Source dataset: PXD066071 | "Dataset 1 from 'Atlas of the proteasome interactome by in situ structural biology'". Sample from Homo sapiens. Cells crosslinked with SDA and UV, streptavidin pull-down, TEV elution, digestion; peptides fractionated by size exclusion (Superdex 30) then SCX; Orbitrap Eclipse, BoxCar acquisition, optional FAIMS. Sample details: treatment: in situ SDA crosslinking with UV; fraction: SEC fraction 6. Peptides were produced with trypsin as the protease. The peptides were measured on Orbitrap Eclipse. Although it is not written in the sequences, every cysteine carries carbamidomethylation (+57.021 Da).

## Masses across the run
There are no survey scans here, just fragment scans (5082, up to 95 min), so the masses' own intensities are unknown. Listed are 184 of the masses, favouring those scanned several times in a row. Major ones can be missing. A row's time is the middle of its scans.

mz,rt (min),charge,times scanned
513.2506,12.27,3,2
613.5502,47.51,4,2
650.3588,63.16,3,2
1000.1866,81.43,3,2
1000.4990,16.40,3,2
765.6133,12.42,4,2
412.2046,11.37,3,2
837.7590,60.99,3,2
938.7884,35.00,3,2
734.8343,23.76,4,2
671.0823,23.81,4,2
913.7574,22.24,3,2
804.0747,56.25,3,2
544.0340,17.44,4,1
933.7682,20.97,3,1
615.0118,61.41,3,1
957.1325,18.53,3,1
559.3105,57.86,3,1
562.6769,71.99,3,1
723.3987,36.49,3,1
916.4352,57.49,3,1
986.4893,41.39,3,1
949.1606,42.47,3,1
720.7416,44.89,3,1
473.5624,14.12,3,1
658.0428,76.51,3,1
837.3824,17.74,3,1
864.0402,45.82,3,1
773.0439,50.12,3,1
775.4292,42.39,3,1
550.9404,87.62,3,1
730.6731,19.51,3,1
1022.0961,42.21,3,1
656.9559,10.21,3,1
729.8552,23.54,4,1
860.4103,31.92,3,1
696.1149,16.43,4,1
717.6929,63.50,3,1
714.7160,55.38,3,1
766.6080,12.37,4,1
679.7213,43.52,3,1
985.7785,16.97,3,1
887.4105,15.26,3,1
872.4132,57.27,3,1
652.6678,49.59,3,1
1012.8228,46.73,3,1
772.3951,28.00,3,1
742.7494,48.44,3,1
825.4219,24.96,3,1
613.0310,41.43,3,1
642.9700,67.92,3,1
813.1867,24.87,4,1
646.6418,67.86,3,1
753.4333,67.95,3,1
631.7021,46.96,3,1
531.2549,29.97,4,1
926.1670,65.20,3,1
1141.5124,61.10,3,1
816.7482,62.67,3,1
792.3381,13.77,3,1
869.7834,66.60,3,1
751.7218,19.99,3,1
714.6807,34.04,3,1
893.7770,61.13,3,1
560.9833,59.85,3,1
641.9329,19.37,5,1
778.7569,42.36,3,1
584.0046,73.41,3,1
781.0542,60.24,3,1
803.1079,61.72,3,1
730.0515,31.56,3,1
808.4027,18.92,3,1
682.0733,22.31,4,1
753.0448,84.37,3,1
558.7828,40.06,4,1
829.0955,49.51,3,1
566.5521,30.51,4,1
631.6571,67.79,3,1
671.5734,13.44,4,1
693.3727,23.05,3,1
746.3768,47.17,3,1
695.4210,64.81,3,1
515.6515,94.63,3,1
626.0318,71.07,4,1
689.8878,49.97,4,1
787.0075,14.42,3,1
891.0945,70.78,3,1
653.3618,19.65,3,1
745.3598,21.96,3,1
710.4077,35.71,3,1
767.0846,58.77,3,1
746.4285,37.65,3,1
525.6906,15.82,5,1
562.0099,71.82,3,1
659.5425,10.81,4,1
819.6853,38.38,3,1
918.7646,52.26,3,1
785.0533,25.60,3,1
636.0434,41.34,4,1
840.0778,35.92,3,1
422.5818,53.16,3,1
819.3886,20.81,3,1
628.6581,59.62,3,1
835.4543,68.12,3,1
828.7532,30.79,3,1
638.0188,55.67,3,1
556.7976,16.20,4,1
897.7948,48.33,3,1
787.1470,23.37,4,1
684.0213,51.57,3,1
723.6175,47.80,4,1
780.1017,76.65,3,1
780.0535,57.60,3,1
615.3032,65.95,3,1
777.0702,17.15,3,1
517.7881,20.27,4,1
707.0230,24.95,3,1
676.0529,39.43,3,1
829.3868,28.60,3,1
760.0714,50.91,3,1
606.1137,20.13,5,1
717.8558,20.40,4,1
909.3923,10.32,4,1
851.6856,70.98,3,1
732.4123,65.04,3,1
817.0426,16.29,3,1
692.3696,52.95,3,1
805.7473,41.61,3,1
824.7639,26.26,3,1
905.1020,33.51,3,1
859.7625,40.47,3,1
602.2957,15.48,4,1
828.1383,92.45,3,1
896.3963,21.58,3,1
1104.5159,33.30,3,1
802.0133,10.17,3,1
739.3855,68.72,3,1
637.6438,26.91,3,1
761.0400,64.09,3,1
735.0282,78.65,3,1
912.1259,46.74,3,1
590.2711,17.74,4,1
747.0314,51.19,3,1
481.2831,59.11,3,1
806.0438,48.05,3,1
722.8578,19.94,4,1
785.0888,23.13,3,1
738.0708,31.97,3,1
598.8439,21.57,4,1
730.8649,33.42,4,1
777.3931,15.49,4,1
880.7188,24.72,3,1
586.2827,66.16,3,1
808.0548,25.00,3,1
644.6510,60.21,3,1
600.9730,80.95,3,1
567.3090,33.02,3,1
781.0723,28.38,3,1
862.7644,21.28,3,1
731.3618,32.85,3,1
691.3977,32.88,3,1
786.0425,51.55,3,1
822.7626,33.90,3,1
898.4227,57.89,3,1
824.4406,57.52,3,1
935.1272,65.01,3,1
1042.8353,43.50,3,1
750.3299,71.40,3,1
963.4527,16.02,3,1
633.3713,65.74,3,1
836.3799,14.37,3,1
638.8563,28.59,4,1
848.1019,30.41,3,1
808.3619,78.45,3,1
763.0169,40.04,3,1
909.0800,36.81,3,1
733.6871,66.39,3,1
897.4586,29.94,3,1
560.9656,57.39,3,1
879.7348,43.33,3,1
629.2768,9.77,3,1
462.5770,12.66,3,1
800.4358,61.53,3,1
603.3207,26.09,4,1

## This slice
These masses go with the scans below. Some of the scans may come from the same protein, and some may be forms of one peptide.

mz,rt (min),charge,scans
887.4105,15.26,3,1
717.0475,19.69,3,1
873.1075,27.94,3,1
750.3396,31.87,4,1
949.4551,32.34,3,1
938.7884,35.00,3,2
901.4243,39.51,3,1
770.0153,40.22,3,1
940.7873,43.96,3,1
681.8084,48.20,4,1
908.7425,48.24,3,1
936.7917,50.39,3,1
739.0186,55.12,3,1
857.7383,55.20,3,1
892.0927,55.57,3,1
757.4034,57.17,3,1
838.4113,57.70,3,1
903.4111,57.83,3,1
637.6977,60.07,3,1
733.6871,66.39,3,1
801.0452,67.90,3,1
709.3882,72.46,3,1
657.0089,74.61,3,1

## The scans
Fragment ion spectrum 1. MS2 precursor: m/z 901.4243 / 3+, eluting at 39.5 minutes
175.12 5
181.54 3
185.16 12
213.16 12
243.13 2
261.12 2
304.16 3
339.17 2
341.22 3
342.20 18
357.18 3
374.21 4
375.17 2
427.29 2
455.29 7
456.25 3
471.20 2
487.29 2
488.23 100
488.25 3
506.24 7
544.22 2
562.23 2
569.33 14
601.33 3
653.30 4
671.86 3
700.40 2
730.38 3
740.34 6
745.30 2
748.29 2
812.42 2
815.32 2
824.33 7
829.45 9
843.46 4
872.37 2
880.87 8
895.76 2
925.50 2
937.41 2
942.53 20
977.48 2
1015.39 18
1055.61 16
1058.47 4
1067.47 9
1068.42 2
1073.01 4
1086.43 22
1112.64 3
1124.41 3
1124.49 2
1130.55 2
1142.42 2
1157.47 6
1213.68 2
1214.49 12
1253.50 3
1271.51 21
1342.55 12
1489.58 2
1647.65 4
Ions assigned:
* 175.12 = y(1)
* 185.16 = a(2)
* 213.16 = b(2)
* 243.13 = internal IE
* 261.12 = internal PY
* 304.16 = y(2)
* 339.17 = internal EIN-H2O
* 342.20 = b(3)
* 357.18 = internal EIN
* 374.21 = internal PYL
* 375.17 = internal NPY
* 427.29 = a(4)
* 455.29 = b(4)
* 487.29 = internal PYLL
* 488.23 = y(3)-H2O
* 488.25 = internal INPY
* 506.24 = y(3)
* 569.33 = b(5)
* 653.30 = y(4)
* 740.34 = y(5)
* 745.30 = y(13)^2
* 812.42 = b(7)-NH3
* 815.32 = y(15)-H2O^2
* 824.33 = y(15)^2
* 829.45 = b(7)
* 880.87 = y(16)^2
* 895.76 = parent-NH3^3
* 925.50 = b(8)-NH3
* 937.41 = y(17)^2
* 942.53 = b(8)
* 1015.39 = y(7)
* 1055.61 = b(9)
* 1058.47 = y(19)-H2O^2
* 1067.47 = y(19)^2
* 1068.42 = y(8)-H2O
* 1086.43 = y(8)
* 1112.64 = b(10)
* 1124.49 = y(20)^2
* 1157.47 = y(9)
* 1213.68 = b(11)
* 1214.49 = y(10)
* 1253.50 = y(11)-H2O
* 1271.51 = y(11)
* 1342.55 = y(12)
* 1489.58 = y(13)
* 1647.65 = y(15)
Likeliest peptide: VIEINPYLLGTM[Oxidation]AGGAADCSFW[Oxidation]ER, high
Source protein: Proteasome subunit beta type-5 (PSMB5, P28074)

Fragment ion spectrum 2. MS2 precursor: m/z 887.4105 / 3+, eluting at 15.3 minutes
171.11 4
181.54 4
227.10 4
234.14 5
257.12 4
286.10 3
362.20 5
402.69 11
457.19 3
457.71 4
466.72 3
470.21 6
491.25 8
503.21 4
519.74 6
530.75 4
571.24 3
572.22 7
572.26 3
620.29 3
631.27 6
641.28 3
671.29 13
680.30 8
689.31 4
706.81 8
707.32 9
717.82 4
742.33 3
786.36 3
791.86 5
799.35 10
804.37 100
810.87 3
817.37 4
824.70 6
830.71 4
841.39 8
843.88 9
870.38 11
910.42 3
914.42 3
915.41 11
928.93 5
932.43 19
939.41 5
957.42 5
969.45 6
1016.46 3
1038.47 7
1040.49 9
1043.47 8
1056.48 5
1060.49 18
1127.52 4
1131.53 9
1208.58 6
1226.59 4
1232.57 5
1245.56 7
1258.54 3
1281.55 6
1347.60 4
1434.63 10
Ions assigned:
* 171.11 = b(2)
* 227.10 = internal PE
* 234.14 = y(2)
* 257.12 = internal QQ
* 362.20 = y(3)
* 402.69 = y(7)^2
* 457.19 = internal PETE
* 457.71 = y(8)-H2O^2
* 466.72 = y(8)^2
* 491.25 = y(4)
* 530.75 = y(9)^2
* 571.24 = internal PSEEQ
* 572.22 = internal PETED
* 620.29 = y(5)
* 671.29 = internal PETEDV
* 689.31 = y(6)-H2O
* 707.32 = y(6)
* 717.82 = y(13)^2
* 742.33 = b(7)
* 786.36 = y(7)-H2O
* 804.37 = y(7)
* 810.87 = y(15)^2
* 830.71 = y(23)^3
* 841.39 = b(8)
* 910.42 = y(17)^2
* 914.42 = y(8)-H2O
* 915.41 = y(8)-NH3
* 932.43 = y(8)
* 969.45 = b(9)
* 1040.49 = b(10)
* 1043.47 = y(9)-NH3
* 1060.49 = y(9)
* 1127.52 = b(11)
* 1131.53 = y(10)
* 1208.58 = b(12)-H2O
* 1226.59 = b(12)
* 1232.57 = y(11)
* 1245.56 = y(23)^2
* 1347.60 = y(12)
* 1434.63 = y(13)
Likeliest peptide: AVPETEDVQASVSDTAQQPSEEQSK, very high
Source protein: AN1-type zinc finger protein 6 (ZFAND6, Q6FIF0)

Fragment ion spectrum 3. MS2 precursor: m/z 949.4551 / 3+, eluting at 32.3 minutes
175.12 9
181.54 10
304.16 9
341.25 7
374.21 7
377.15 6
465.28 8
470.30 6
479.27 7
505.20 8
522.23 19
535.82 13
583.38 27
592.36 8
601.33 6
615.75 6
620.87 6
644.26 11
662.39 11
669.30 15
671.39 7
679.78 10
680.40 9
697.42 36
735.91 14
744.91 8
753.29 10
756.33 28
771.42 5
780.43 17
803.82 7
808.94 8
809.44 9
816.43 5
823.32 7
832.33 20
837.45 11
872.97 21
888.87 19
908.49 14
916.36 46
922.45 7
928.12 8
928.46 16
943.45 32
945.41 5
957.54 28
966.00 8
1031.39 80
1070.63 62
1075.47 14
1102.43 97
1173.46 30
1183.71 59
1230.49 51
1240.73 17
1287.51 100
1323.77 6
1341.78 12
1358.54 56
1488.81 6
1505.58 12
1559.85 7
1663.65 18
Ions assigned:
* 175.12 = y(1)
* 304.16 = y(2)
* 341.25 = b(3)
* 374.21 = internal PYL
* 377.15 = internal GTM[Oxidation]A
* 470.30 = b(4)
* 479.27 = b(8)^2
* 505.20 = y(3)-NH3
* 522.23 = y(3)
* 535.82 = b(9)^2
* 583.38 = b(5)
* 592.36 = b(10)^2
* 615.75 = y(10)^2
* 620.87 = b(11)^2
* 644.26 = y(11)^2
* 662.39 = b(12)-H2O^2
* 669.30 = y(4)
* 671.39 = b(12)^2
* 679.78 = y(12)^2
* 680.40 = b(6)-NH3
* 697.42 = b(6)
* 735.91 = b(13)-H2O^2
* 744.91 = b(13)^2
* 753.29 = y(13)^2
* 756.33 = y(5)
* 771.42 = b(14)-H2O^2
* 780.43 = b(14)^2
* 803.82 = y(14)^2
* 808.94 = b(15)^2
* 809.44 = b(15)^2 isotope
* 823.32 = y(15)-H2O^2
* 832.33 = y(15)^2
* 837.45 = b(16)^2
* 872.97 = b(17)^2
* 888.87 = y(16)^2
* 908.49 = b(18)^2
* 916.36 = y(6)
* 928.12 = parent-CH4SO^3
* 928.46 = parent-CH4SO^3 isotope
* 943.45 = parent-H2O^3
* 945.41 = y(17)^2
* 957.54 = b(8)
* 966.00 = b(19)^2
* 1031.39 = y(7)
* 1070.63 = b(9)
* 1075.47 = y(19)^2
* 1102.43 = y(8)
* 1173.46 = y(9)
* 1183.71 = b(10)
* 1230.49 = y(10)
* 1240.73 = b(11)
* 1287.51 = y(11)
* 1323.77 = b(12)-H2O
* 1341.78 = b(12)
* 1358.54 = y(12)
* 1488.81 = b(13)
* 1505.58 = y(13)
* 1559.85 = b(14)
* 1663.65 = y(15)
Likeliest peptide: KVIEINPYLLGTM[Oxidation]AGGAADCSFW[Dioxidation]ER, high
Source protein: Proteasome subunit beta type-5 (PSMB5, P28074)

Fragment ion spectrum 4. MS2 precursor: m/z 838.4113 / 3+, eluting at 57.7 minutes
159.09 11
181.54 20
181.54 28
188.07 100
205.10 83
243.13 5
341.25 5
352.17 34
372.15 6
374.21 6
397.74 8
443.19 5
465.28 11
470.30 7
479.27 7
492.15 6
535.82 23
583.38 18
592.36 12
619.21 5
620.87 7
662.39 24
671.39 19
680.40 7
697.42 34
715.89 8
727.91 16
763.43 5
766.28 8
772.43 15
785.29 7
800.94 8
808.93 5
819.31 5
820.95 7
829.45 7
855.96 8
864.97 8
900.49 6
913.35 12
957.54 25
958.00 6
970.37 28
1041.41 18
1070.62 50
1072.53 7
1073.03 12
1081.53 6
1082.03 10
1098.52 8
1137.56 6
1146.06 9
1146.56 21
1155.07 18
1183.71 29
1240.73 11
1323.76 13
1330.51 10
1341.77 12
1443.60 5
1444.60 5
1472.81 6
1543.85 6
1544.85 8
Relative to scan 3, the neutral mass is about 333.13 Da lighter. Recurring here: that scan's b(9), b(9)^2, b(10), b(10)^2, b(11), b(11)^2, b(12) and b(12)^2. Moved by the same mass: that scan's y(15) to 1330.51 (y(13) here).
Ions assigned:
* 159.09 = W immonium
* 205.10 = y(1)
* 243.13 = internal IE
* 341.25 = b(3)
* 352.17 = y(2)
* 374.21 = internal PYL
* 397.74 = b(7)^2
* 470.30 = b(4)
* 479.27 = b(8)^2
* 535.82 = b(9)^2
* 583.38 = b(5)
* 592.36 = b(10)^2
* 620.87 = b(11)^2
* 662.39 = b(12)-H2O^2
* 671.39 = b(12)^2
* 680.40 = b(6)-NH3
* 697.42 = b(6)
* 727.91 = b(13)-H2O^2
* 763.43 = b(14)-H2O^2
* 772.43 = b(14)^2
* 785.29 = y(6)
* 800.94 = b(15)^2
* 820.95 = b(16)-NH3^2
* 829.45 = b(16)^2
* 855.96 = b(17)-H2O^2
* 864.97 = b(17)^2
* 900.49 = b(18)^2
* 913.35 = y(8)
* 957.54 = b(8)
* 958.00 = b(19)^2
* 970.37 = y(9)
* 1041.41 = y(10)
* 1070.62 = b(9)
* 1072.53 = b(21)-H2O^2
* 1073.03 = b(21)-NH3^2
* 1081.53 = b(21)^2
* 1082.03 = b(21)^2 isotope
* 1146.06 = b(22)-H2O^2
* 1146.56 = b(22)-NH3^2
* 1155.07 = b(22)^2
* 1183.71 = b(10)
* 1240.73 = b(11)
* 1323.76 = b(12)-H2O
* 1330.51 = y(13)
* 1341.77 = b(12)
* 1443.60 = y(14)
* 1444.60 = y(14) isotope
* 1472.81 = b(13)
* 1543.85 = b(14)
* 1544.85 = b(14) isotope
Likeliest peptide: KVIEINPYLLGTMAGGAADCSFW, very high
Source protein: Proteasome subunit beta type-5 (PSMB5, P28074)

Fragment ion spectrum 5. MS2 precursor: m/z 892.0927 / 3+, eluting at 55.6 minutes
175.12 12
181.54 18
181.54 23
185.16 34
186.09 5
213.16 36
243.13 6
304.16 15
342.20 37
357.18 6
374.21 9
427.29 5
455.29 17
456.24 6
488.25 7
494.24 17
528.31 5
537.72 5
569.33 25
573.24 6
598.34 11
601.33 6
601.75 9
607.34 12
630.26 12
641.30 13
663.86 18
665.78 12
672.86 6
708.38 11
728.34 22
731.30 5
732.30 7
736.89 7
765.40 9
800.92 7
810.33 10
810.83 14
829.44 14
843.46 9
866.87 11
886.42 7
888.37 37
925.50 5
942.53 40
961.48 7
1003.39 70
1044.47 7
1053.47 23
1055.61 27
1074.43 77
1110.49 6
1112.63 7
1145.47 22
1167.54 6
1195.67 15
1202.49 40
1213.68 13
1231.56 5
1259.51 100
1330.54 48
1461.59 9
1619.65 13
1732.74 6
Against scan 1, this peptide measures about 27.99 Da lighter. Recurring here: that scan's b(5), b(7), b(8), b(9), b(10), b(11), y(1) and y(2). Moved by the same mass, divided by the ion's charge: scan 1's y(13) to 1461.59, y(13)^2 to 731.30, y(15) to 1619.65, y(15)^2 to 810.33, y(16)^2 to 866.87.
Ions assigned:
* 175.12 = y(1)
* 185.16 = a(2)
* 186.09 = internal AGG
* 213.16 = b(2)
* 243.13 = internal IE
* 304.16 = y(2)
* 342.20 = b(3)
* 357.18 = internal EIN
* 374.21 = internal PYL
* 427.29 = a(4)
* 455.29 = b(4)
* 488.25 = internal INPY
* 494.24 = y(3)
* 537.72 = y(8)^2
* 569.33 = b(5)
* 573.24 = y(9)^2
* 601.75 = y(10)^2
* 630.26 = y(11)^2
* 641.30 = y(4)
* 665.78 = y(12)^2
* 728.34 = y(5)
* 731.30 = y(13)^2
* 810.33 = y(15)^2
* 810.83 = y(15)^2 isotope
* 829.44 = b(7)
* 866.87 = y(16)^2
* 886.42 = parent-NH3^3
* 888.37 = y(6)
* 925.50 = b(8)-NH3
* 942.53 = b(8)
* 1003.39 = y(7)
* 1044.47 = y(19)-H2O^2
* 1053.47 = y(19)^2
* 1055.61 = b(9)
* 1074.43 = y(8)
* 1110.49 = y(20)^2
* 1112.63 = b(10)
* 1145.47 = y(9)
* 1195.67 = b(11)-H2O
* 1202.49 = y(10)
* 1213.68 = b(11)
* 1231.56 = y(22)^2
* 1259.51 = y(11)
* 1330.54 = y(12)
* 1461.59 = y(13)
* 1619.65 = y(15)
* 1732.74 = y(16)
Likeliest peptide: VIEINPYLLGTMAGGAADCSFW[Trp->Kynurenin]ER, high
Source protein: Proteasome subunit beta type-5 (PSMB5, P28074)

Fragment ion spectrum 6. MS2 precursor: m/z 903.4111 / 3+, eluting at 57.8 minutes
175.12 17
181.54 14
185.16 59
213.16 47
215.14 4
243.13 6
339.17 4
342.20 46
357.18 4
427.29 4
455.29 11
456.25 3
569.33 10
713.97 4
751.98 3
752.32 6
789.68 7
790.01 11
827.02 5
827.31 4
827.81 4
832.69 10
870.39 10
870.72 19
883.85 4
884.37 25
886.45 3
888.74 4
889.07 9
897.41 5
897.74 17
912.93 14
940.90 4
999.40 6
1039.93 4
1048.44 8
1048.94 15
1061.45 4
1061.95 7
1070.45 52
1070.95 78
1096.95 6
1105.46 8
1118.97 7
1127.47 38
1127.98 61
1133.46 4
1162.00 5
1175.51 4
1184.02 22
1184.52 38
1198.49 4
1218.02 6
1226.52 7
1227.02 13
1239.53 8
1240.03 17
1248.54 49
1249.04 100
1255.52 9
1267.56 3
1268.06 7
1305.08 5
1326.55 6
Ions assigned: no assignments
Likeliest peptide: no reliable match

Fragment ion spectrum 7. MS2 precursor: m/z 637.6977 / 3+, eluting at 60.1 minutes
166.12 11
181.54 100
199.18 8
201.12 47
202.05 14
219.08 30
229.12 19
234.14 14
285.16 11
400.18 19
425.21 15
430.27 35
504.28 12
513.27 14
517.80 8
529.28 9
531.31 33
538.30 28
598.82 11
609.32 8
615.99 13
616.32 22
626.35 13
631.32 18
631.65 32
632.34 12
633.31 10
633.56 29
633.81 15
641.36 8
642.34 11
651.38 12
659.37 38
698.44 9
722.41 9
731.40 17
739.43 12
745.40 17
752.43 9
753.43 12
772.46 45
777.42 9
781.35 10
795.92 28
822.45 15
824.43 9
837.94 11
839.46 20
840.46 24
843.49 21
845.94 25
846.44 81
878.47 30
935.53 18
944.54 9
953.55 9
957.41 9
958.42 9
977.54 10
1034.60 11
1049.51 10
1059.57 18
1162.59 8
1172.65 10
Ions assigned:
* 201.12 = a(2)
* 229.12 = b(2)
* 234.14 = y(2)
* 285.16 = internal LNG
* 400.18 = b(4)
* 430.27 = y(4)
* 513.27 = b(5)
* 531.31 = y(5)
* 609.32 = b(6)-NH3
* 626.35 = b(6)
* 641.36 = y(6)-H2O
* 642.34 = y(6)-NH3
* 659.37 = y(6)
* 722.41 = b(7)-NH3
* 739.43 = b(7)
* 772.46 = y(7)
* 843.49 = y(8)
* 944.54 = y(9)
* 1059.57 = y(10)
* 1172.65 = y(11)
Likeliest peptide: DLNGILLLDTALQTPVSK, very high
Source protein: Dual E2 ubiquitin-conjugating enzyme/E3 ubiquitin-protein ligase BIRC6 (BIRC6, Q9NR09)

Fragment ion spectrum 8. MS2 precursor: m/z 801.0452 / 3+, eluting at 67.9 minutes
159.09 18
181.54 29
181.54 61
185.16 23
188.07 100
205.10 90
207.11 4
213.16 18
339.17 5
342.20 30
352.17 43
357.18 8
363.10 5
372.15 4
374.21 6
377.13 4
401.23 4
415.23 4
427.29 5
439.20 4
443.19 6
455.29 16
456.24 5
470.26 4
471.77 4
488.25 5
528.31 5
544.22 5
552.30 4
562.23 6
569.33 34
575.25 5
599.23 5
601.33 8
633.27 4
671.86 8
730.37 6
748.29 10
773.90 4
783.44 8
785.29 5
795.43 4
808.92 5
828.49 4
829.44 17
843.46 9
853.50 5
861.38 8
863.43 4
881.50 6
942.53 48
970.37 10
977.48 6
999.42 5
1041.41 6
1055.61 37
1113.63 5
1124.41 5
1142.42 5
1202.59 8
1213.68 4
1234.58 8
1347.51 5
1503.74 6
Relative to scan 1, this peptide measures about 301.14 Da lighter. Recurring here: that scan's b(2), b(3), b(4), b(5), b(7), b(8), b(9) and b(11). Shifted by that mass: scan 1's y(3) to 205.10 (y(1) here), y(4) to 352.17 (y(2) here), y(5) to 439.20 (y(3) here), y(8) to 785.29 (y(6) here), y(11) to 970.37 (y(9) here).
Ions assigned:
* 159.09 = W immonium
* 185.16 = a(2)
* 205.10 = y(1)
* 213.16 = b(2)
* 339.17 = internal EIN-H2O
* 342.20 = b(3)
* 352.17 = y(2)
* 357.18 = internal EIN
* 363.10 = internal DCS
* 374.21 = internal PYL
* 427.29 = a(4)
* 439.20 = y(3)
* 455.29 = b(4)
* 470.26 = internal IEIN
* 488.25 = internal INPY
* 552.30 = b(5)-NH3
* 569.33 = b(5)
* 599.23 = y(4)
* 785.29 = y(6)
* 829.44 = b(7)
* 942.53 = b(8)
* 970.37 = y(9)
* 1041.41 = y(10)
* 1055.61 = b(9)
* 1213.68 = b(11)
Likeliest peptide: VIEINPYLLGTM[Oxidation]AGGAADCSFW, very high
Source protein: Proteasome subunit beta type-5 (PSMB5, P28074)

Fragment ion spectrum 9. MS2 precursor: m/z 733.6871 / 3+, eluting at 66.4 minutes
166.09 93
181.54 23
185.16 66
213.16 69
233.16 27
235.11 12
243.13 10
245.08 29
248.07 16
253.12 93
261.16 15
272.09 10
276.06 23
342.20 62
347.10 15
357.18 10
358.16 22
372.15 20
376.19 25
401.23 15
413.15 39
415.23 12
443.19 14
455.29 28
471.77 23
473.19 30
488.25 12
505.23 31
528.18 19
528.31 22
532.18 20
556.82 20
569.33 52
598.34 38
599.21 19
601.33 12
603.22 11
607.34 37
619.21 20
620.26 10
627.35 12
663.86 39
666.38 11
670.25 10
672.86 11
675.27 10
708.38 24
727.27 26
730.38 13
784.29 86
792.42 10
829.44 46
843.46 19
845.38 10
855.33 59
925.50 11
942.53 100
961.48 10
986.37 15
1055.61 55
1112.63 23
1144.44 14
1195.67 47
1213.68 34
Relative to scan 8, the neutral mass is about 202.07 Da lighter. The peaks in common include scan 8's b(2), b(3), b(4), b(5), b(7), b(8), b(9) and b(11).
Ions assigned:
* 166.09 = y(1)
* 185.16 = a(2)
* 213.16 = b(2)
* 235.11 = y(2)-H2O
* 243.13 = internal IE
* 248.07 = internal CS
* 253.12 = y(2)
* 276.06 = internal DC
* 342.20 = b(3)
* 347.10 = internal ADC
* 357.18 = internal EIN
* 413.15 = y(3)
* 455.29 = b(4)
* 488.25 = internal INPY
* 528.18 = y(4)
* 569.33 = b(5)
* 599.21 = y(5)
* 666.38 = b(6)
* 670.25 = y(6)
* 727.27 = y(7)
* 784.29 = y(8)
* 829.44 = b(7)
* 855.33 = y(9)
* 925.50 = b(8)-NH3
* 942.53 = b(8)
* 986.37 = y(10)
* 1055.61 = b(9)
* 1112.63 = b(10)
* 1144.44 = y(12)
* 1195.67 = b(11)-H2O
* 1213.68 = b(11)
Likeliest peptide: VIEINPYLLGTMAGGAADCSF, very high
Source protein: Proteasome subunit beta type-5 (PSMB5, P28074)

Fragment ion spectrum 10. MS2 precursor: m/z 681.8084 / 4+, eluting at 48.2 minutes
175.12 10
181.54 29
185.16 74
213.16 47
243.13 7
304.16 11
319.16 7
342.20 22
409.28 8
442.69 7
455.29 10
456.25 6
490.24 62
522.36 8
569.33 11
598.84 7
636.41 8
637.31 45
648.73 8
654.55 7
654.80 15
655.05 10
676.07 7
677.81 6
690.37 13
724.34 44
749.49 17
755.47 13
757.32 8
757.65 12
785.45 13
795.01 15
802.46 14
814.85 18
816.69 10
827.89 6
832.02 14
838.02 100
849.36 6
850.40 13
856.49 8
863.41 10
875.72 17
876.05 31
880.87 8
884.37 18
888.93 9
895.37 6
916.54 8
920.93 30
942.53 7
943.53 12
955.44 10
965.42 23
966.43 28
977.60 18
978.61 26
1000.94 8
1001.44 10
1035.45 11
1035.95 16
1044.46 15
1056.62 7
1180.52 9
Ions assigned:
* 175.12 = y(1)
* 185.16 = a(2)
* 213.16 = b(2)
* 304.16 = y(2)
* 319.16 = y(4)^2
* 342.20 = b(3)
* 442.69 = y(6)^2
* 455.29 = b(4)
* 490.24 = y(3)
* 569.33 = b(5)
* 637.31 = y(4)
* 724.34 = y(5)
* 884.37 = y(6)
* 942.53 = b(8)
Likeliest peptide: VIEINPYLLGTM[Oxidation]AGGAADCSFWER, carrying a calcium ion in place of two protons (+37.947 Da) at an undetermined site, low
Source protein: Proteasome subunit beta type-5 (PSMB5, P28074), if the peptide is right

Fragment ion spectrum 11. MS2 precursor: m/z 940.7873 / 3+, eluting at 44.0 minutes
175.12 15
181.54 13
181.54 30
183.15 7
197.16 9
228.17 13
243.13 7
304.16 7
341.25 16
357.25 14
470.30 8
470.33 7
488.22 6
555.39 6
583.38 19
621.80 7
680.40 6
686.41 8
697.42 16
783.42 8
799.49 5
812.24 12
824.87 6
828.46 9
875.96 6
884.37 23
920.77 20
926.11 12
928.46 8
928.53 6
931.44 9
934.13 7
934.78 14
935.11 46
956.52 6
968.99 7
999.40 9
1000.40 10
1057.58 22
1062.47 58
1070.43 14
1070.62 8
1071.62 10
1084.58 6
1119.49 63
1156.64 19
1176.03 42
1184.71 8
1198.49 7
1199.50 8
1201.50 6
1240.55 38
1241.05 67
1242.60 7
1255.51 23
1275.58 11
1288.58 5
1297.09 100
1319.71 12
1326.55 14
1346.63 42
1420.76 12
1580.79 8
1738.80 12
Ions assigned: no assignments
Likeliest peptide: unidentified

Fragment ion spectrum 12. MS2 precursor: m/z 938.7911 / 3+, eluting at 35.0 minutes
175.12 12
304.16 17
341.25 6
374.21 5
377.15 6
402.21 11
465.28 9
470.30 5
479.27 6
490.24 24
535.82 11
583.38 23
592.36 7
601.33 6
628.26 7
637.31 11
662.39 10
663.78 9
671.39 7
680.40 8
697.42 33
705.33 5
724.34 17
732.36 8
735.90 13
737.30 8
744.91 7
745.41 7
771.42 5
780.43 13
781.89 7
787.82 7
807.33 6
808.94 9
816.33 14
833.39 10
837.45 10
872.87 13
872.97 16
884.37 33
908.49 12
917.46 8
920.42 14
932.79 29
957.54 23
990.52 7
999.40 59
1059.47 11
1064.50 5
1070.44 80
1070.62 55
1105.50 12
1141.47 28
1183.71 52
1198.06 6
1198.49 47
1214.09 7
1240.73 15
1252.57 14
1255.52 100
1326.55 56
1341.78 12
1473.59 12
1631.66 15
Compared with scan 3, this peptide measures about 31.99 Da lighter. Recurring here: that scan's b(13)^2, b(14)^2, b(15)^2, b(16)^2, b(17)^2, b(18)^2, y(1) and y(2). Shifted by that mass: scan 3's y(3) to 490.24, y(4) to 637.31, y(5) to 724.34, y(6) to 884.37, y(7) to 999.40.
Ions assigned:
* 175.12 = y(1)
* 304.16 = y(2)
* 341.25 = b(3)
* 374.21 = internal PYL
* 377.15 = internal GTM[Oxidation]A
* 470.30 = b(4)
* 479.27 = b(8)^2
* 490.24 = y(3)
* 535.82 = b(9)^2
* 583.38 = b(5)
* 592.36 = b(10)^2
* 628.26 = y(11)^2
* 637.31 = y(4)
* 662.39 = b(12)-H2O^2
* 663.78 = y(12)^2
* 671.39 = b(12)^2
* 680.40 = b(6)-NH3
* 697.42 = b(6)
* 724.34 = y(5)
* 735.90 = b(13)-H2O^2
* 737.30 = y(13)^2
* 744.91 = b(13)^2
* 745.41 = b(13)^2 isotope
* 771.42 = b(14)-H2O^2
* 780.43 = b(14)^2
* 787.82 = y(14)^2
* 807.33 = y(15)-H2O^2
* 808.94 = b(15)^2
* 816.33 = y(15)^2
* 837.45 = b(16)^2
* 872.87 = y(16)^2
* 872.97 = b(17)^2
* 884.37 = y(6)
* 908.49 = b(18)^2
* 917.46 = parent-CH4SO^3
* 932.79 = parent-H2O^3
* 957.54 = b(8)
* 999.40 = y(7)
* 1059.47 = y(19)^2
* 1070.44 = y(8)
* 1070.62 = b(9)
* 1141.47 = y(9)
* 1183.71 = b(10)
* 1198.49 = y(10)
* 1240.73 = b(11)
* 1255.52 = y(11)
* 1326.55 = y(12)
* 1341.78 = b(12)
* 1473.59 = y(13)
* 1631.66 = y(15)
Likeliest peptide: KVIEINPYLLGTM[Oxidation]AGGAADCSFWER, very high
Source protein: Proteasome subunit beta type-5 (PSMB5, P28074)

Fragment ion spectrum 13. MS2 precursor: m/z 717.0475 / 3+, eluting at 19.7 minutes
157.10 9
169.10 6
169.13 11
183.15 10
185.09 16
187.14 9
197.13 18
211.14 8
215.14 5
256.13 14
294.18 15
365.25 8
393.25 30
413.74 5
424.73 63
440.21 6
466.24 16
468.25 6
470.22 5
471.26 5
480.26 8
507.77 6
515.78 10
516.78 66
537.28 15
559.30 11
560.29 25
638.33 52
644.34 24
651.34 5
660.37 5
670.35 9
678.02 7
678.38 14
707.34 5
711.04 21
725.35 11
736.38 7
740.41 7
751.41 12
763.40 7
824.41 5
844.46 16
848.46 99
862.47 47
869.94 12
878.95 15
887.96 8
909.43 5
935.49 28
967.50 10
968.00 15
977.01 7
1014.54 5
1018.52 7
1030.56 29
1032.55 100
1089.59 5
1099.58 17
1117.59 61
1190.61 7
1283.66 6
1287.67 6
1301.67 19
Ions assigned:
* 157.10 = internal SP-CO
* 169.10 = internal PA
* 169.13 = a(2)
* 183.15 = internal PI-CO
* 185.09 = internal SP
* 187.14 = internal IT-CO
* 197.13 = b(2)
* 211.14 = internal PI
* 215.14 = internal IT
* 256.13 = internal SPA
* 294.18 = b(3)
* 365.25 = a(4)
* 393.25 = b(4)
* 424.73 = y(8)^2
* 440.21 = internal PSPAS
* 466.24 = y(4)
* 468.25 = y(9)^2
* 470.22 = internal PTSPS
* 507.77 = y(10)-H2O^2
* 516.78 = y(10)^2
* 537.28 = y(5)
* 560.29 = y(11)^2
* 638.33 = y(6)
* 644.34 = y(13)^2
* 660.37 = b(7)-H2O
* 678.38 = b(7)
* 711.04 = parent-H2O^3
* 736.38 = y(15)^2
* 751.41 = y(7)
* 844.46 = b(9)-H2O
* 848.46 = y(8)
* 862.47 = b(9)
* 869.94 = y(18)-H2O^2
* 878.95 = y(18)^2
* 935.49 = y(9)
* 968.00 = y(20)-H2O^2
* 977.01 = y(20)^2
* 1014.54 = y(10)-H2O
* 1030.56 = b(11)
* 1032.55 = y(10)
* 1089.59 = a(12)
* 1099.58 = b(12)-H2O
* 1117.59 = b(12)
* 1190.61 = y(12)
* 1283.66 = b(14)-H2O
* 1287.67 = y(13)
* 1301.67 = b(14)
Likeliest peptide: VPPVPTSPSPASPSPITAGSFR, low; else PVPVPTSPSPASPSPITAGSFR, low
The order of two neighbouring residues is in doubt.
Source protein: Midnolin (MIDN, Q504T8), if the peptide is right

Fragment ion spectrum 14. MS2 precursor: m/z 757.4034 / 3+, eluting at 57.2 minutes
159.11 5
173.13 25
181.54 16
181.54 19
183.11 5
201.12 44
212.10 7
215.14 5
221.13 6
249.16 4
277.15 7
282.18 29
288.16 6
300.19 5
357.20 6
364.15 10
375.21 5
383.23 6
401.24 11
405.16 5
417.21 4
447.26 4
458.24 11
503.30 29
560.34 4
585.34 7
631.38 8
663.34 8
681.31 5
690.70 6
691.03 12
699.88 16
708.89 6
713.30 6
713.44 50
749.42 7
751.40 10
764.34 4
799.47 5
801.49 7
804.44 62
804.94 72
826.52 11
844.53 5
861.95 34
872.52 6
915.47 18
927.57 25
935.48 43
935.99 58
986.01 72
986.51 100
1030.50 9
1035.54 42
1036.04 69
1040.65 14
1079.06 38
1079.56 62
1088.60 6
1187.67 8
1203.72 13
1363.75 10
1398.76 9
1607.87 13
Ions assigned:
* 173.13 = a(2)
* 183.11 = b(2)-H2O
* 201.12 = b(2)
* 215.14 = internal LT
* 249.16 = internal YL-CO
* 277.15 = internal YL
* 282.18 = b(3)-H2O
* 288.16 = internal SVT
* 300.19 = b(3)
* 357.20 = internal PMK
* 364.15 = internal TFD
* 383.23 = b(4)-H2O
* 401.24 = b(4)
* 405.16 = internal PFC
* 503.30 = y(4)
* 663.34 = b(6)
* 681.31 = internal PFCYL
* 690.70 = y(17)^3
* 691.03 = y(17)^3 isotope
* 713.44 = y(6)
* 751.40 = parent-H2O^3
* 804.44 = y(13)^2
* 804.94 = y(13)^2 isotope
* 826.52 = y(7)
* 861.95 = y(14)^2
* 927.57 = y(8)
* 935.48 = y(15)^2
* 935.99 = y(15)^2 isotope
* 986.01 = y(16)^2
* 986.51 = y(16)^2 isotope
* 1035.54 = y(17)^2
* 1036.04 = y(17)^2 isotope
* 1040.65 = y(9)
* 1079.06 = y(18)^2
* 1079.56 = y(18)^2 isotope
* 1203.72 = y(10)
* 1363.75 = y(11)
* 1607.87 = y(13)
Likeliest peptide: ISVTFDPFCYLTLPLPMKK, very high
Source protein: Ubiquitin carboxyl-terminal hydrolase 15 (USP15, Q9Y4E8)

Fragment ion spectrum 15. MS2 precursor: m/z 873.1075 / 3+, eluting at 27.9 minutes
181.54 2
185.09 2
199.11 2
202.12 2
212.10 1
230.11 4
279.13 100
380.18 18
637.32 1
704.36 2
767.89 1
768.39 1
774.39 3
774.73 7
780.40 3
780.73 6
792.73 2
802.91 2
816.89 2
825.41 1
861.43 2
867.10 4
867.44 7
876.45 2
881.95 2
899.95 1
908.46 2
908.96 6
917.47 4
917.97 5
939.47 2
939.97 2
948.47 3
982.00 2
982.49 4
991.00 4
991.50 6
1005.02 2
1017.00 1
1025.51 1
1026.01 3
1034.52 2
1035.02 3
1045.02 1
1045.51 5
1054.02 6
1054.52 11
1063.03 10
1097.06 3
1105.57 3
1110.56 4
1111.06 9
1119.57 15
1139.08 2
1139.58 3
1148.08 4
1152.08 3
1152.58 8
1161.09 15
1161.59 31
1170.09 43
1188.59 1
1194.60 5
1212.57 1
Ions assigned:
* 199.11 = internal TP
* 202.12 = a(2)
* 212.10 = b(2)-H2O
* 230.11 = b(2)
* 279.13 = y(2)
* 380.18 = y(3)
* 637.32 = y(6)
* 767.89 = b(14)^2
* 768.39 = b(14)^2 isotope
* 816.89 = b(15)-NH3^2
* 825.41 = b(15)^2
* 867.10 = parent-H2O^3
* 867.44 = parent-NH3^3
* 881.95 = b(16)^2
* 908.46 = b(17)-H2O^2
* 908.96 = b(17)-NH3^2
* 917.47 = b(17)^2
* 917.97 = b(17)^2 isotope
* 982.00 = b(18)-H2O^2
* 982.49 = b(18)-NH3^2
* 991.00 = b(18)^2
* 991.50 = b(18)^2 isotope
* 1025.51 = b(19)-H2O^2
* 1026.01 = b(19)-NH3^2
* 1034.52 = b(19)^2
* 1035.02 = b(19)^2 isotope
* 1054.02 = b(20)-H2O^2
* 1054.52 = b(20)-NH3^2
* 1063.03 = b(20)^2
* 1110.56 = b(21)-H2O^2
* 1111.06 = b(21)-NH3^2
* 1119.57 = b(21)^2
* 1161.09 = b(22)-H2O^2
* 1161.59 = b(22)-NH3^2
* 1170.09 = b(22)^2
* 1194.60 = y(22)^2
Likeliest peptide: QTPLTCSGHTRPVVDLAFSGITPY, high
Source protein: Serine-threonine kinase receptor-associated protein (STRAP, Q9Y3F4)

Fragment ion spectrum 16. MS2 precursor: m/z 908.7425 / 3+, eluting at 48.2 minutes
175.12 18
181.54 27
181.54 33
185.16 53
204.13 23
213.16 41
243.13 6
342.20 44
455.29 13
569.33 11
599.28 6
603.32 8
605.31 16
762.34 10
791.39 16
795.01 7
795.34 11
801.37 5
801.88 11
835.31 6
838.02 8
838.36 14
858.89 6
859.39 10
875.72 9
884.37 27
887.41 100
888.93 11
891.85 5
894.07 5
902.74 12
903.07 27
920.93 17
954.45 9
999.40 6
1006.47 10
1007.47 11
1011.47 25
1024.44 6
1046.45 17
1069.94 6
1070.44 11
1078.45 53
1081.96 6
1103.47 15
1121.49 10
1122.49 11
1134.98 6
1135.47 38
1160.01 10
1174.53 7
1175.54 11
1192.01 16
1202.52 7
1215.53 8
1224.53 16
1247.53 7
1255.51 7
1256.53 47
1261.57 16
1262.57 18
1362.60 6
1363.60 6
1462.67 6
Ions assigned: no assignments
Likeliest peptide: unknown

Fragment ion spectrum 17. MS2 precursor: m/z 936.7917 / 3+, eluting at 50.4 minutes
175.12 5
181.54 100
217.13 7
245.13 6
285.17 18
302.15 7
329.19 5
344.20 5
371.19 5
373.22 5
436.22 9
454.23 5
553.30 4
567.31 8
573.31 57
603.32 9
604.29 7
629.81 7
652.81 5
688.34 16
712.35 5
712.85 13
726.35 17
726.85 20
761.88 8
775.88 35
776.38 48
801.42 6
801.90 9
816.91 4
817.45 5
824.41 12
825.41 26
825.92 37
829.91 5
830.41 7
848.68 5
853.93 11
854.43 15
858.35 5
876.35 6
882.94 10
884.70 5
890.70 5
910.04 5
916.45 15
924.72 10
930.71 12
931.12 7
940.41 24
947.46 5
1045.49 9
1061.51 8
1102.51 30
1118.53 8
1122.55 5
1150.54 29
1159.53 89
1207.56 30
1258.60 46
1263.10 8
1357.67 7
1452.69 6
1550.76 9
Ions assigned:
* 175.12 = y(1)
* 217.13 = internal PF-CO
* 245.13 = internal PF
* 285.17 = b(2)
* 302.15 = internal GPF
* 329.19 = y(3)
* 344.20 = internal PFV
* 573.31 = y(5)
* 604.29 = b(10)^2
* 629.81 = y(12)^2
* 652.81 = b(11)^2
* 688.34 = y(6)
* 726.35 = b(12)^2
* 726.85 = b(12)^2 isotope
* 775.88 = b(13)^2
* 776.38 = b(13)^2 isotope
* 801.42 = y(7)
* 816.91 = b(14)-NH3^2
* 825.41 = b(14)^2
* 825.92 = b(14)^2 isotope
* 829.91 = y(16)^2
* 830.41 = y(16)^2 isotope
* 853.93 = b(15)^2
* 854.43 = b(15)^2 isotope
* 916.45 = y(8)
* 931.12 = parent-NH3^3
* 940.41 = b(7)
* 1045.49 = y(9)
* 1102.51 = y(10)
* 1118.53 = b(20)^2
* 1122.55 = a(9)
* 1150.54 = b(9)
* 1159.53 = y(11)
* 1207.56 = b(10)
* 1258.60 = y(12)
* 1357.67 = y(13)
* 1550.76 = b(13)
Likeliest peptide: RQPPWCDPLGPFVVGGEDLDPFGPR, very high
Source protein: Proteasome inhibitor PI31 subunit (PSMF1, Q92530)

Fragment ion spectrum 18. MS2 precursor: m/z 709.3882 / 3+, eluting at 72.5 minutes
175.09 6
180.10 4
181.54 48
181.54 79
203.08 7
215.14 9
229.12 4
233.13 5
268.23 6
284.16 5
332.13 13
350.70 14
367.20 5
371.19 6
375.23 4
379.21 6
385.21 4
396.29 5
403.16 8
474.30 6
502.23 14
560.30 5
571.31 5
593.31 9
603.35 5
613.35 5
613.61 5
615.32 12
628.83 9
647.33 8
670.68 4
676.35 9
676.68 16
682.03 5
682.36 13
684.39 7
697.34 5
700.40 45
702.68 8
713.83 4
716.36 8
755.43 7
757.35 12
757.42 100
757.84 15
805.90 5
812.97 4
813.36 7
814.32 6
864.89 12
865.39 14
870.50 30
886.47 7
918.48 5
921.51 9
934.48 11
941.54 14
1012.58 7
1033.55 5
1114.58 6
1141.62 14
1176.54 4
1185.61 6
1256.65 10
Ions assigned:
* 175.09 = a(2)
* 203.08 = b(2)
* 215.14 = internal LT
* 229.12 = internal VE
* 332.13 = b(3)
* 350.70 = y(6)^2
* 371.19 = internal VEAA
* 375.23 = y(3)
* 379.21 = y(7)^2
* 385.21 = internal EAAL
* 403.16 = b(4)
* 474.30 = y(4)
* 502.23 = b(5)
* 571.31 = y(11)^2
* 603.35 = y(5)
* 615.32 = b(6)
* 700.40 = y(6)
* 716.36 = b(7)
* 757.42 = y(7)
* 812.97 = y(16)^2
* 870.50 = y(8)
* 886.47 = b(9)
* 941.54 = y(9)
* 1012.58 = y(10)
* 1114.58 = b(11)
* 1141.62 = y(11)
* 1185.61 = b(12)
* 1256.65 = b(13)
Likeliest peptide: AMEAVLTGLVEAALGPEVLSR, very high
Source protein: Telomere length regulation protein TEL2 homolog (TELO2, Q9Y4R8)

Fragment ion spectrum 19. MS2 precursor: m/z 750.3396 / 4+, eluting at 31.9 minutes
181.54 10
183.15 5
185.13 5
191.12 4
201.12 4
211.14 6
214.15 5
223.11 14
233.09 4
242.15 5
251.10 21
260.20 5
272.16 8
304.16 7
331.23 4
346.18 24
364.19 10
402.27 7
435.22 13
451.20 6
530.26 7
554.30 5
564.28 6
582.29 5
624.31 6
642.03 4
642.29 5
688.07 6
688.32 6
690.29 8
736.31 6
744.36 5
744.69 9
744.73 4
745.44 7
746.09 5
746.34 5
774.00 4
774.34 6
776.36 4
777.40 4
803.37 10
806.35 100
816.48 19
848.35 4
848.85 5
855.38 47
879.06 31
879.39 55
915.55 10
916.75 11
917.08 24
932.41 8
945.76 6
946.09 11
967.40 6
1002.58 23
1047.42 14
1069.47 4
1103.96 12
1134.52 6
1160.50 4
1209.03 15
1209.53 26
Ions assigned:
* 183.15 = internal PL-CO
* 185.13 = internal IA
* 201.12 = internal SI
* 211.14 = internal PL
* 223.11 = a(2)
* 233.09 = b(2)-H2O
* 251.10 = b(2)
* 272.16 = internal SIA
* 304.16 = y(2)
* 346.18 = b(3)-H2O
* 364.19 = b(3)
* 435.22 = b(4)
* 530.26 = y(4)
* 554.30 = a(5)
* 564.28 = b(5)-H2O
* 582.29 = b(5)
* 690.29 = y(5)
* 736.31 = y(17)^3
* 746.09 = parent-NH3^4
* 746.34 = parent-NH3^4 isotope
* 774.00 = y(18)^3
* 774.34 = y(18)^3 isotope
* 803.37 = y(6)
* 806.35 = y(19)^3
* 848.35 = y(13)^2
* 848.85 = y(13)^2 isotope
* 855.38 = y(20)^3
* 879.06 = y(21)^3
* 879.39 = y(21)^3 isotope
* 916.75 = y(22)^3
* 917.08 = y(22)^3 isotope
* 932.41 = y(7)
* 945.76 = y(23)^3
* 946.09 = y(23)^3 isotope
* 967.40 = y(15)^2
* 1047.42 = y(16)^2
* 1069.47 = y(8)
* 1103.96 = y(17)^2
* 1160.50 = y(18)^2
* 1209.03 = y(19)^2
* 1209.53 = y(19)^2 isotope
Likeliest peptide: YSIAFPLLCTHFMSCTHELCPEER, very high
Source protein: Nck-associated protein 1 (NCKAP1, Q9Y2A7)

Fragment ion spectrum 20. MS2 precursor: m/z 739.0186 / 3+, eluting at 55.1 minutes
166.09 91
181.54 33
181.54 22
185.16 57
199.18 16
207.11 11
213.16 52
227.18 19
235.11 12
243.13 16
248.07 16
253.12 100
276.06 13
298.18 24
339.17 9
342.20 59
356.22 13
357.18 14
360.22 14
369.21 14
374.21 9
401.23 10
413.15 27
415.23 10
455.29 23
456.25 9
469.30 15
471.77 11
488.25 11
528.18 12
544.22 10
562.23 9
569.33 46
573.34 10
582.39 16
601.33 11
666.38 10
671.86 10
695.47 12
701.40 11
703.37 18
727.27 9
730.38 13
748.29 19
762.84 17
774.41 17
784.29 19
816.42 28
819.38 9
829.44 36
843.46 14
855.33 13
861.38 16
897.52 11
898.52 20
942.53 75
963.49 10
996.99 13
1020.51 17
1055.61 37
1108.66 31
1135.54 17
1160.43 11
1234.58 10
Compared with scan 9, the neutral mass is about 15.99 Da heavier. Shared peaks include that scan's b(9), y(1), y(2), y(3), y(4), y(7), y(8) and y(9). Shifted by that mass: that scan's y(12) to 1160.43.
Ions assigned:
* 166.09 = y(1)
* 185.16 = a(2)
* 199.18 = internal LL-CO
* 213.16 = b(2)
* 227.18 = internal LL
* 235.11 = y(2)-H2O
* 243.13 = internal IE
* 248.07 = internal CS
* 253.12 = y(2)
* 276.06 = internal DC
* 339.17 = internal EIN-H2O
* 342.20 = b(3)
* 356.22 = internal IEI
* 357.18 = internal EIN
* 374.21 = internal PYL
* 413.15 = y(3)
* 455.29 = b(4)
* 488.25 = internal INPY
* 528.18 = y(4)
* 569.33 = b(5)
* 666.38 = b(6)
* 727.27 = y(7)
* 784.29 = y(8)
* 829.44 = b(7)
* 855.33 = y(9)
* 942.53 = b(8)
* 1055.61 = b(9)
* 1160.43 = y(12)
Likeliest peptide: VIEINPYLLGTM[Oxidation]AGGAADCSF, very high
Source protein: Proteasome subunit beta type-5 (PSMB5, P28074)

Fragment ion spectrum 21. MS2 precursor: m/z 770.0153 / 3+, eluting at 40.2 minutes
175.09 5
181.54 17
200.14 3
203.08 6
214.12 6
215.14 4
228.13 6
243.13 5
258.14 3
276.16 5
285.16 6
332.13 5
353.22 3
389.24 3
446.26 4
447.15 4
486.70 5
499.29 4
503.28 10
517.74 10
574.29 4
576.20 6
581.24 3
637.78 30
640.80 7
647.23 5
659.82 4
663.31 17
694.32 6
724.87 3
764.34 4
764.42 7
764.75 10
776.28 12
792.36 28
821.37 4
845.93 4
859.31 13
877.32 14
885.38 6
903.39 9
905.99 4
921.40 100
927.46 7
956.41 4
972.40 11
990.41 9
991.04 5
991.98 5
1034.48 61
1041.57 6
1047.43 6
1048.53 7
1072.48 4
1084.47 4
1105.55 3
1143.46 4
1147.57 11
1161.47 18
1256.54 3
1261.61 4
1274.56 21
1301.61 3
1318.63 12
Ions assigned:
* 175.09 = a(2)
* 200.14 = internal NL-CO
* 203.08 = b(2)
* 215.14 = internal TI
* 228.13 = internal NL
* 243.13 = internal IE
* 258.14 = y(2)-H2O
* 276.16 = y(2)
* 285.16 = internal IGN
* 332.13 = b(3)
* 389.24 = y(3)
* 446.26 = y(4)
* 447.15 = b(4)
* 503.28 = y(5)
* 517.74 = y(9)^2
* 574.29 = y(10)^2
* 576.20 = b(5)
* 647.23 = b(6)
* 659.82 = y(12)^2
* 663.31 = y(6)
* 764.34 = parent-NH3^3
* 776.28 = b(7)
* 792.36 = y(7)
* 859.31 = b(8)-H2O
* 877.32 = b(8)
* 903.39 = y(8)-H2O
* 921.40 = y(8)
* 972.40 = b(9)-H2O
* 990.41 = b(9)
* 1034.48 = y(9)
* 1047.43 = b(10)
* 1143.46 = b(11)-H2O
* 1147.57 = y(10)
* 1161.47 = b(11)
* 1256.54 = b(12)-H2O
* 1261.61 = y(11)
* 1274.56 = b(12)
* 1301.61 = y(12)-NH3
* 1318.63 = y(12)
Likeliest peptide: MAEDEAETIGNLIEECGGLEK, very high
Source protein: Importin subunit alpha-3 (KPNA4, O00629)

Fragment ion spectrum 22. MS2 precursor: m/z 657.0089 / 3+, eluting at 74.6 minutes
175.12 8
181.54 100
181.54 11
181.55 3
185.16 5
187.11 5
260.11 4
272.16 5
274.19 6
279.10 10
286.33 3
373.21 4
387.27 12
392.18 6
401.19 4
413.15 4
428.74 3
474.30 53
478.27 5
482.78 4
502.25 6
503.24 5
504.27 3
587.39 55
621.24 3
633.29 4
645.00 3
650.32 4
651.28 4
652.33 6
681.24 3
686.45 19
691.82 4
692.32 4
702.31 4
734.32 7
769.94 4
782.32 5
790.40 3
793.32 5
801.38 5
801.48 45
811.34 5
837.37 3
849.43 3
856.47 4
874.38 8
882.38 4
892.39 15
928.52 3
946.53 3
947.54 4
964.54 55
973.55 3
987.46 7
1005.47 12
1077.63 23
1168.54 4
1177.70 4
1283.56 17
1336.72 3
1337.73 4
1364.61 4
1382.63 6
Ions assigned:
* 175.12 = y(1)
* 260.11 = internal CV
* 272.16 = b(3)
* 274.19 = y(2)
* 279.10 = internal YD
* 373.21 = b(4)
* 387.27 = y(3)
* 392.18 = internal LYD
* 474.30 = y(4)
* 482.78 = y(8)^2
* 502.25 = b(5)
* 587.39 = y(5)
* 633.29 = b(6)
* 686.45 = y(6)
* 793.32 = b(7)
* 801.48 = y(7)
* 849.43 = y(14)^2
* 874.38 = b(8)-H2O
* 892.39 = b(8)
* 946.53 = y(8)-H2O
* 947.54 = y(8)-H2O isotope
* 964.54 = y(8)
* 987.46 = b(9)-H2O
* 1005.47 = b(9)
* 1077.63 = y(9)
* 1168.54 = b(10)
* 1283.56 = b(11)
* 1336.72 = y(11)
* 1337.73 = y(11) isotope
* 1364.61 = b(12)-H2O
* 1382.63 = b(12)
Likeliest peptide: SALTEMCVLYDVLSIVR, very high
Source protein: Mediator of RNA polymerase II transcription subunit 17 (MED17, Q9NVC6)

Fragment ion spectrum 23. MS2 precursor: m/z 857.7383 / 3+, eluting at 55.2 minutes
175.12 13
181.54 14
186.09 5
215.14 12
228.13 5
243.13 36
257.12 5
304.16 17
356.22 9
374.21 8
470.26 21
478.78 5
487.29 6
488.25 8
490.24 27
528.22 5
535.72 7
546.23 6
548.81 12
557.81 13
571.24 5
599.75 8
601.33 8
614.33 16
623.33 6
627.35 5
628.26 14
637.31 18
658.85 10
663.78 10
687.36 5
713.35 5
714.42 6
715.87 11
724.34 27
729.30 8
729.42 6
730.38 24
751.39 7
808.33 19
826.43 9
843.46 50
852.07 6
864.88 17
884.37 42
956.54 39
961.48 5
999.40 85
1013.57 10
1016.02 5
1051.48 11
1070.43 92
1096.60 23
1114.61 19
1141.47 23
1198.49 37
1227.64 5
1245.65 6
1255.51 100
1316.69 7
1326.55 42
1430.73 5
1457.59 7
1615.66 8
Compared with scan 12, the neutral mass is about 243.16 Da lighter. Recurring here: scan 12's y(7), y(8), y(9), y(10), y(11), y(11)^2, y(12) and y(12)^2.
Ions assigned:
* 175.12 = y(1)
* 186.09 = internal AGG
* 215.14 = a(2)
* 228.13 = internal IN
* 243.13 = b(2)
* 257.12 = internal AGGA
* 304.16 = y(2)
* 356.22 = b(3)
* 374.21 = internal PYL
* 470.26 = b(4)
* 487.29 = internal PYLL
* 488.25 = internal INPY
* 490.24 = y(3)
* 535.72 = y(8)^2
* 571.24 = y(9)^2
* 599.75 = y(10)^2
* 628.26 = y(11)^2
* 637.31 = y(4)
* 663.78 = y(12)^2
* 713.35 = b(6)-NH3
* 724.34 = y(5)
* 729.30 = y(13)^2
* 730.38 = b(6)
* 808.33 = y(15)^2
* 826.43 = b(7)-NH3
* 843.46 = b(7)
* 852.07 = parent-NH3^3
* 864.88 = y(16)^2
* 884.37 = y(6)
* 956.54 = b(8)
* 999.40 = y(7)
* 1013.57 = b(9)
* 1051.48 = y(19)^2
* 1070.43 = y(8)
* 1096.60 = b(10)-H2O
* 1114.61 = b(10)
* 1141.47 = y(9)
* 1198.49 = y(10)
* 1227.64 = b(11)-H2O
* 1245.65 = b(11)
* 1255.51 = y(11)
* 1316.69 = b(12)
* 1326.55 = y(12)
* 1430.73 = b(14)
* 1457.59 = y(13)
* 1615.66 = y(15)
Likeliest peptide: IEINPYLLGTMAGGAADCSFWER, very high
Source protein: Proteasome subunit beta type-5 (PSMB5, P28074)

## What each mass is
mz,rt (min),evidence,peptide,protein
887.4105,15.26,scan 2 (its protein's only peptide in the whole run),AVPETEDVQASVSDTAQQPSEEQSK,ZFAND6 (rests on one peptide)
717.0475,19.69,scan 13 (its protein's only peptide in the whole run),VPPVPTSPSPASPSPITAGSFR (uncertain),"MIDN, if the peptide is right (rests on one peptide)"
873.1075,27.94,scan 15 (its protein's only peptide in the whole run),QTPLTCSGHTRPVVDLAFSGITPY,STRAP (rests on one peptide)
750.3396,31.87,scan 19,YSIAFPLLCTHFMSCTHELCPEER,NCKAP1
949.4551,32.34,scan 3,KVIEINPYLLGTM[Oxidation]AGGAADCSFW[Dioxidation]ER,PSMB5
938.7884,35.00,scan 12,KVIEINPYLLGTM[Oxidation]AGGAADCSFWER,PSMB5
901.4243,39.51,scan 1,VIEINPYLLGTM[Oxidation]AGGAADCSFW[Oxidation]ER,PSMB5
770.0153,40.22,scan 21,MAEDEAETIGNLIEECGGLEK,KPNA4
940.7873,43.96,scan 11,unlabelled,-
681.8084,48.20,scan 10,VIEINPYLLGTM[Oxidation]AGGAADCSFWER with a calcium ion in place of two protons (+37.947 Da); the site is not settled (only a guess),"PSMB5, if the peptide is right"
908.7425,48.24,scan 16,unlabelled,-
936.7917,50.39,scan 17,RQPPWCDPLGPFVVGGEDLDPFGPR,PSMF1
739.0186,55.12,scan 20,VIEINPYLLGTM[Oxidation]AGGAADCSF,PSMB5
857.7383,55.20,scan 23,IEINPYLLGTMAGGAADCSFWER,PSMB5
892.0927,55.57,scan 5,VIEINPYLLGTMAGGAADCSFW[Trp->Kynurenin]ER,PSMB5
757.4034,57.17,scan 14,ISVTFDPFCYLTLPLPMKK,USP15
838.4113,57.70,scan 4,KVIEINPYLLGTMAGGAADCSFW,PSMB5
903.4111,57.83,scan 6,unlabelled,-
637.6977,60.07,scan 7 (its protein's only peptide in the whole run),DLNGILLLDTALQTPVSK,BIRC6 (rests on one peptide)
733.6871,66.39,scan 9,VIEINPYLLGTMAGGAADCSF,PSMB5
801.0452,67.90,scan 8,VIEINPYLLGTM[Oxidation]AGGAADCSFW,PSMB5
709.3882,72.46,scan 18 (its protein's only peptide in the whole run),AMEAVLTGLVEAALGPEVLSR,TELO2 (rests on one peptide)
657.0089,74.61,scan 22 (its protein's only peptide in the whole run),SALTEMCVLYDVLSIVR,MED17 (rests on one peptide)

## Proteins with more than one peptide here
- Scans 1, 3, 4, 5, 8, 9, 12, 20 and 23: 6 peptides of Proteasome subunit beta type-5 (PSMB5, P28074). These scans cover residues 92-116 of its 263 residues. Scan 10 may belong here too.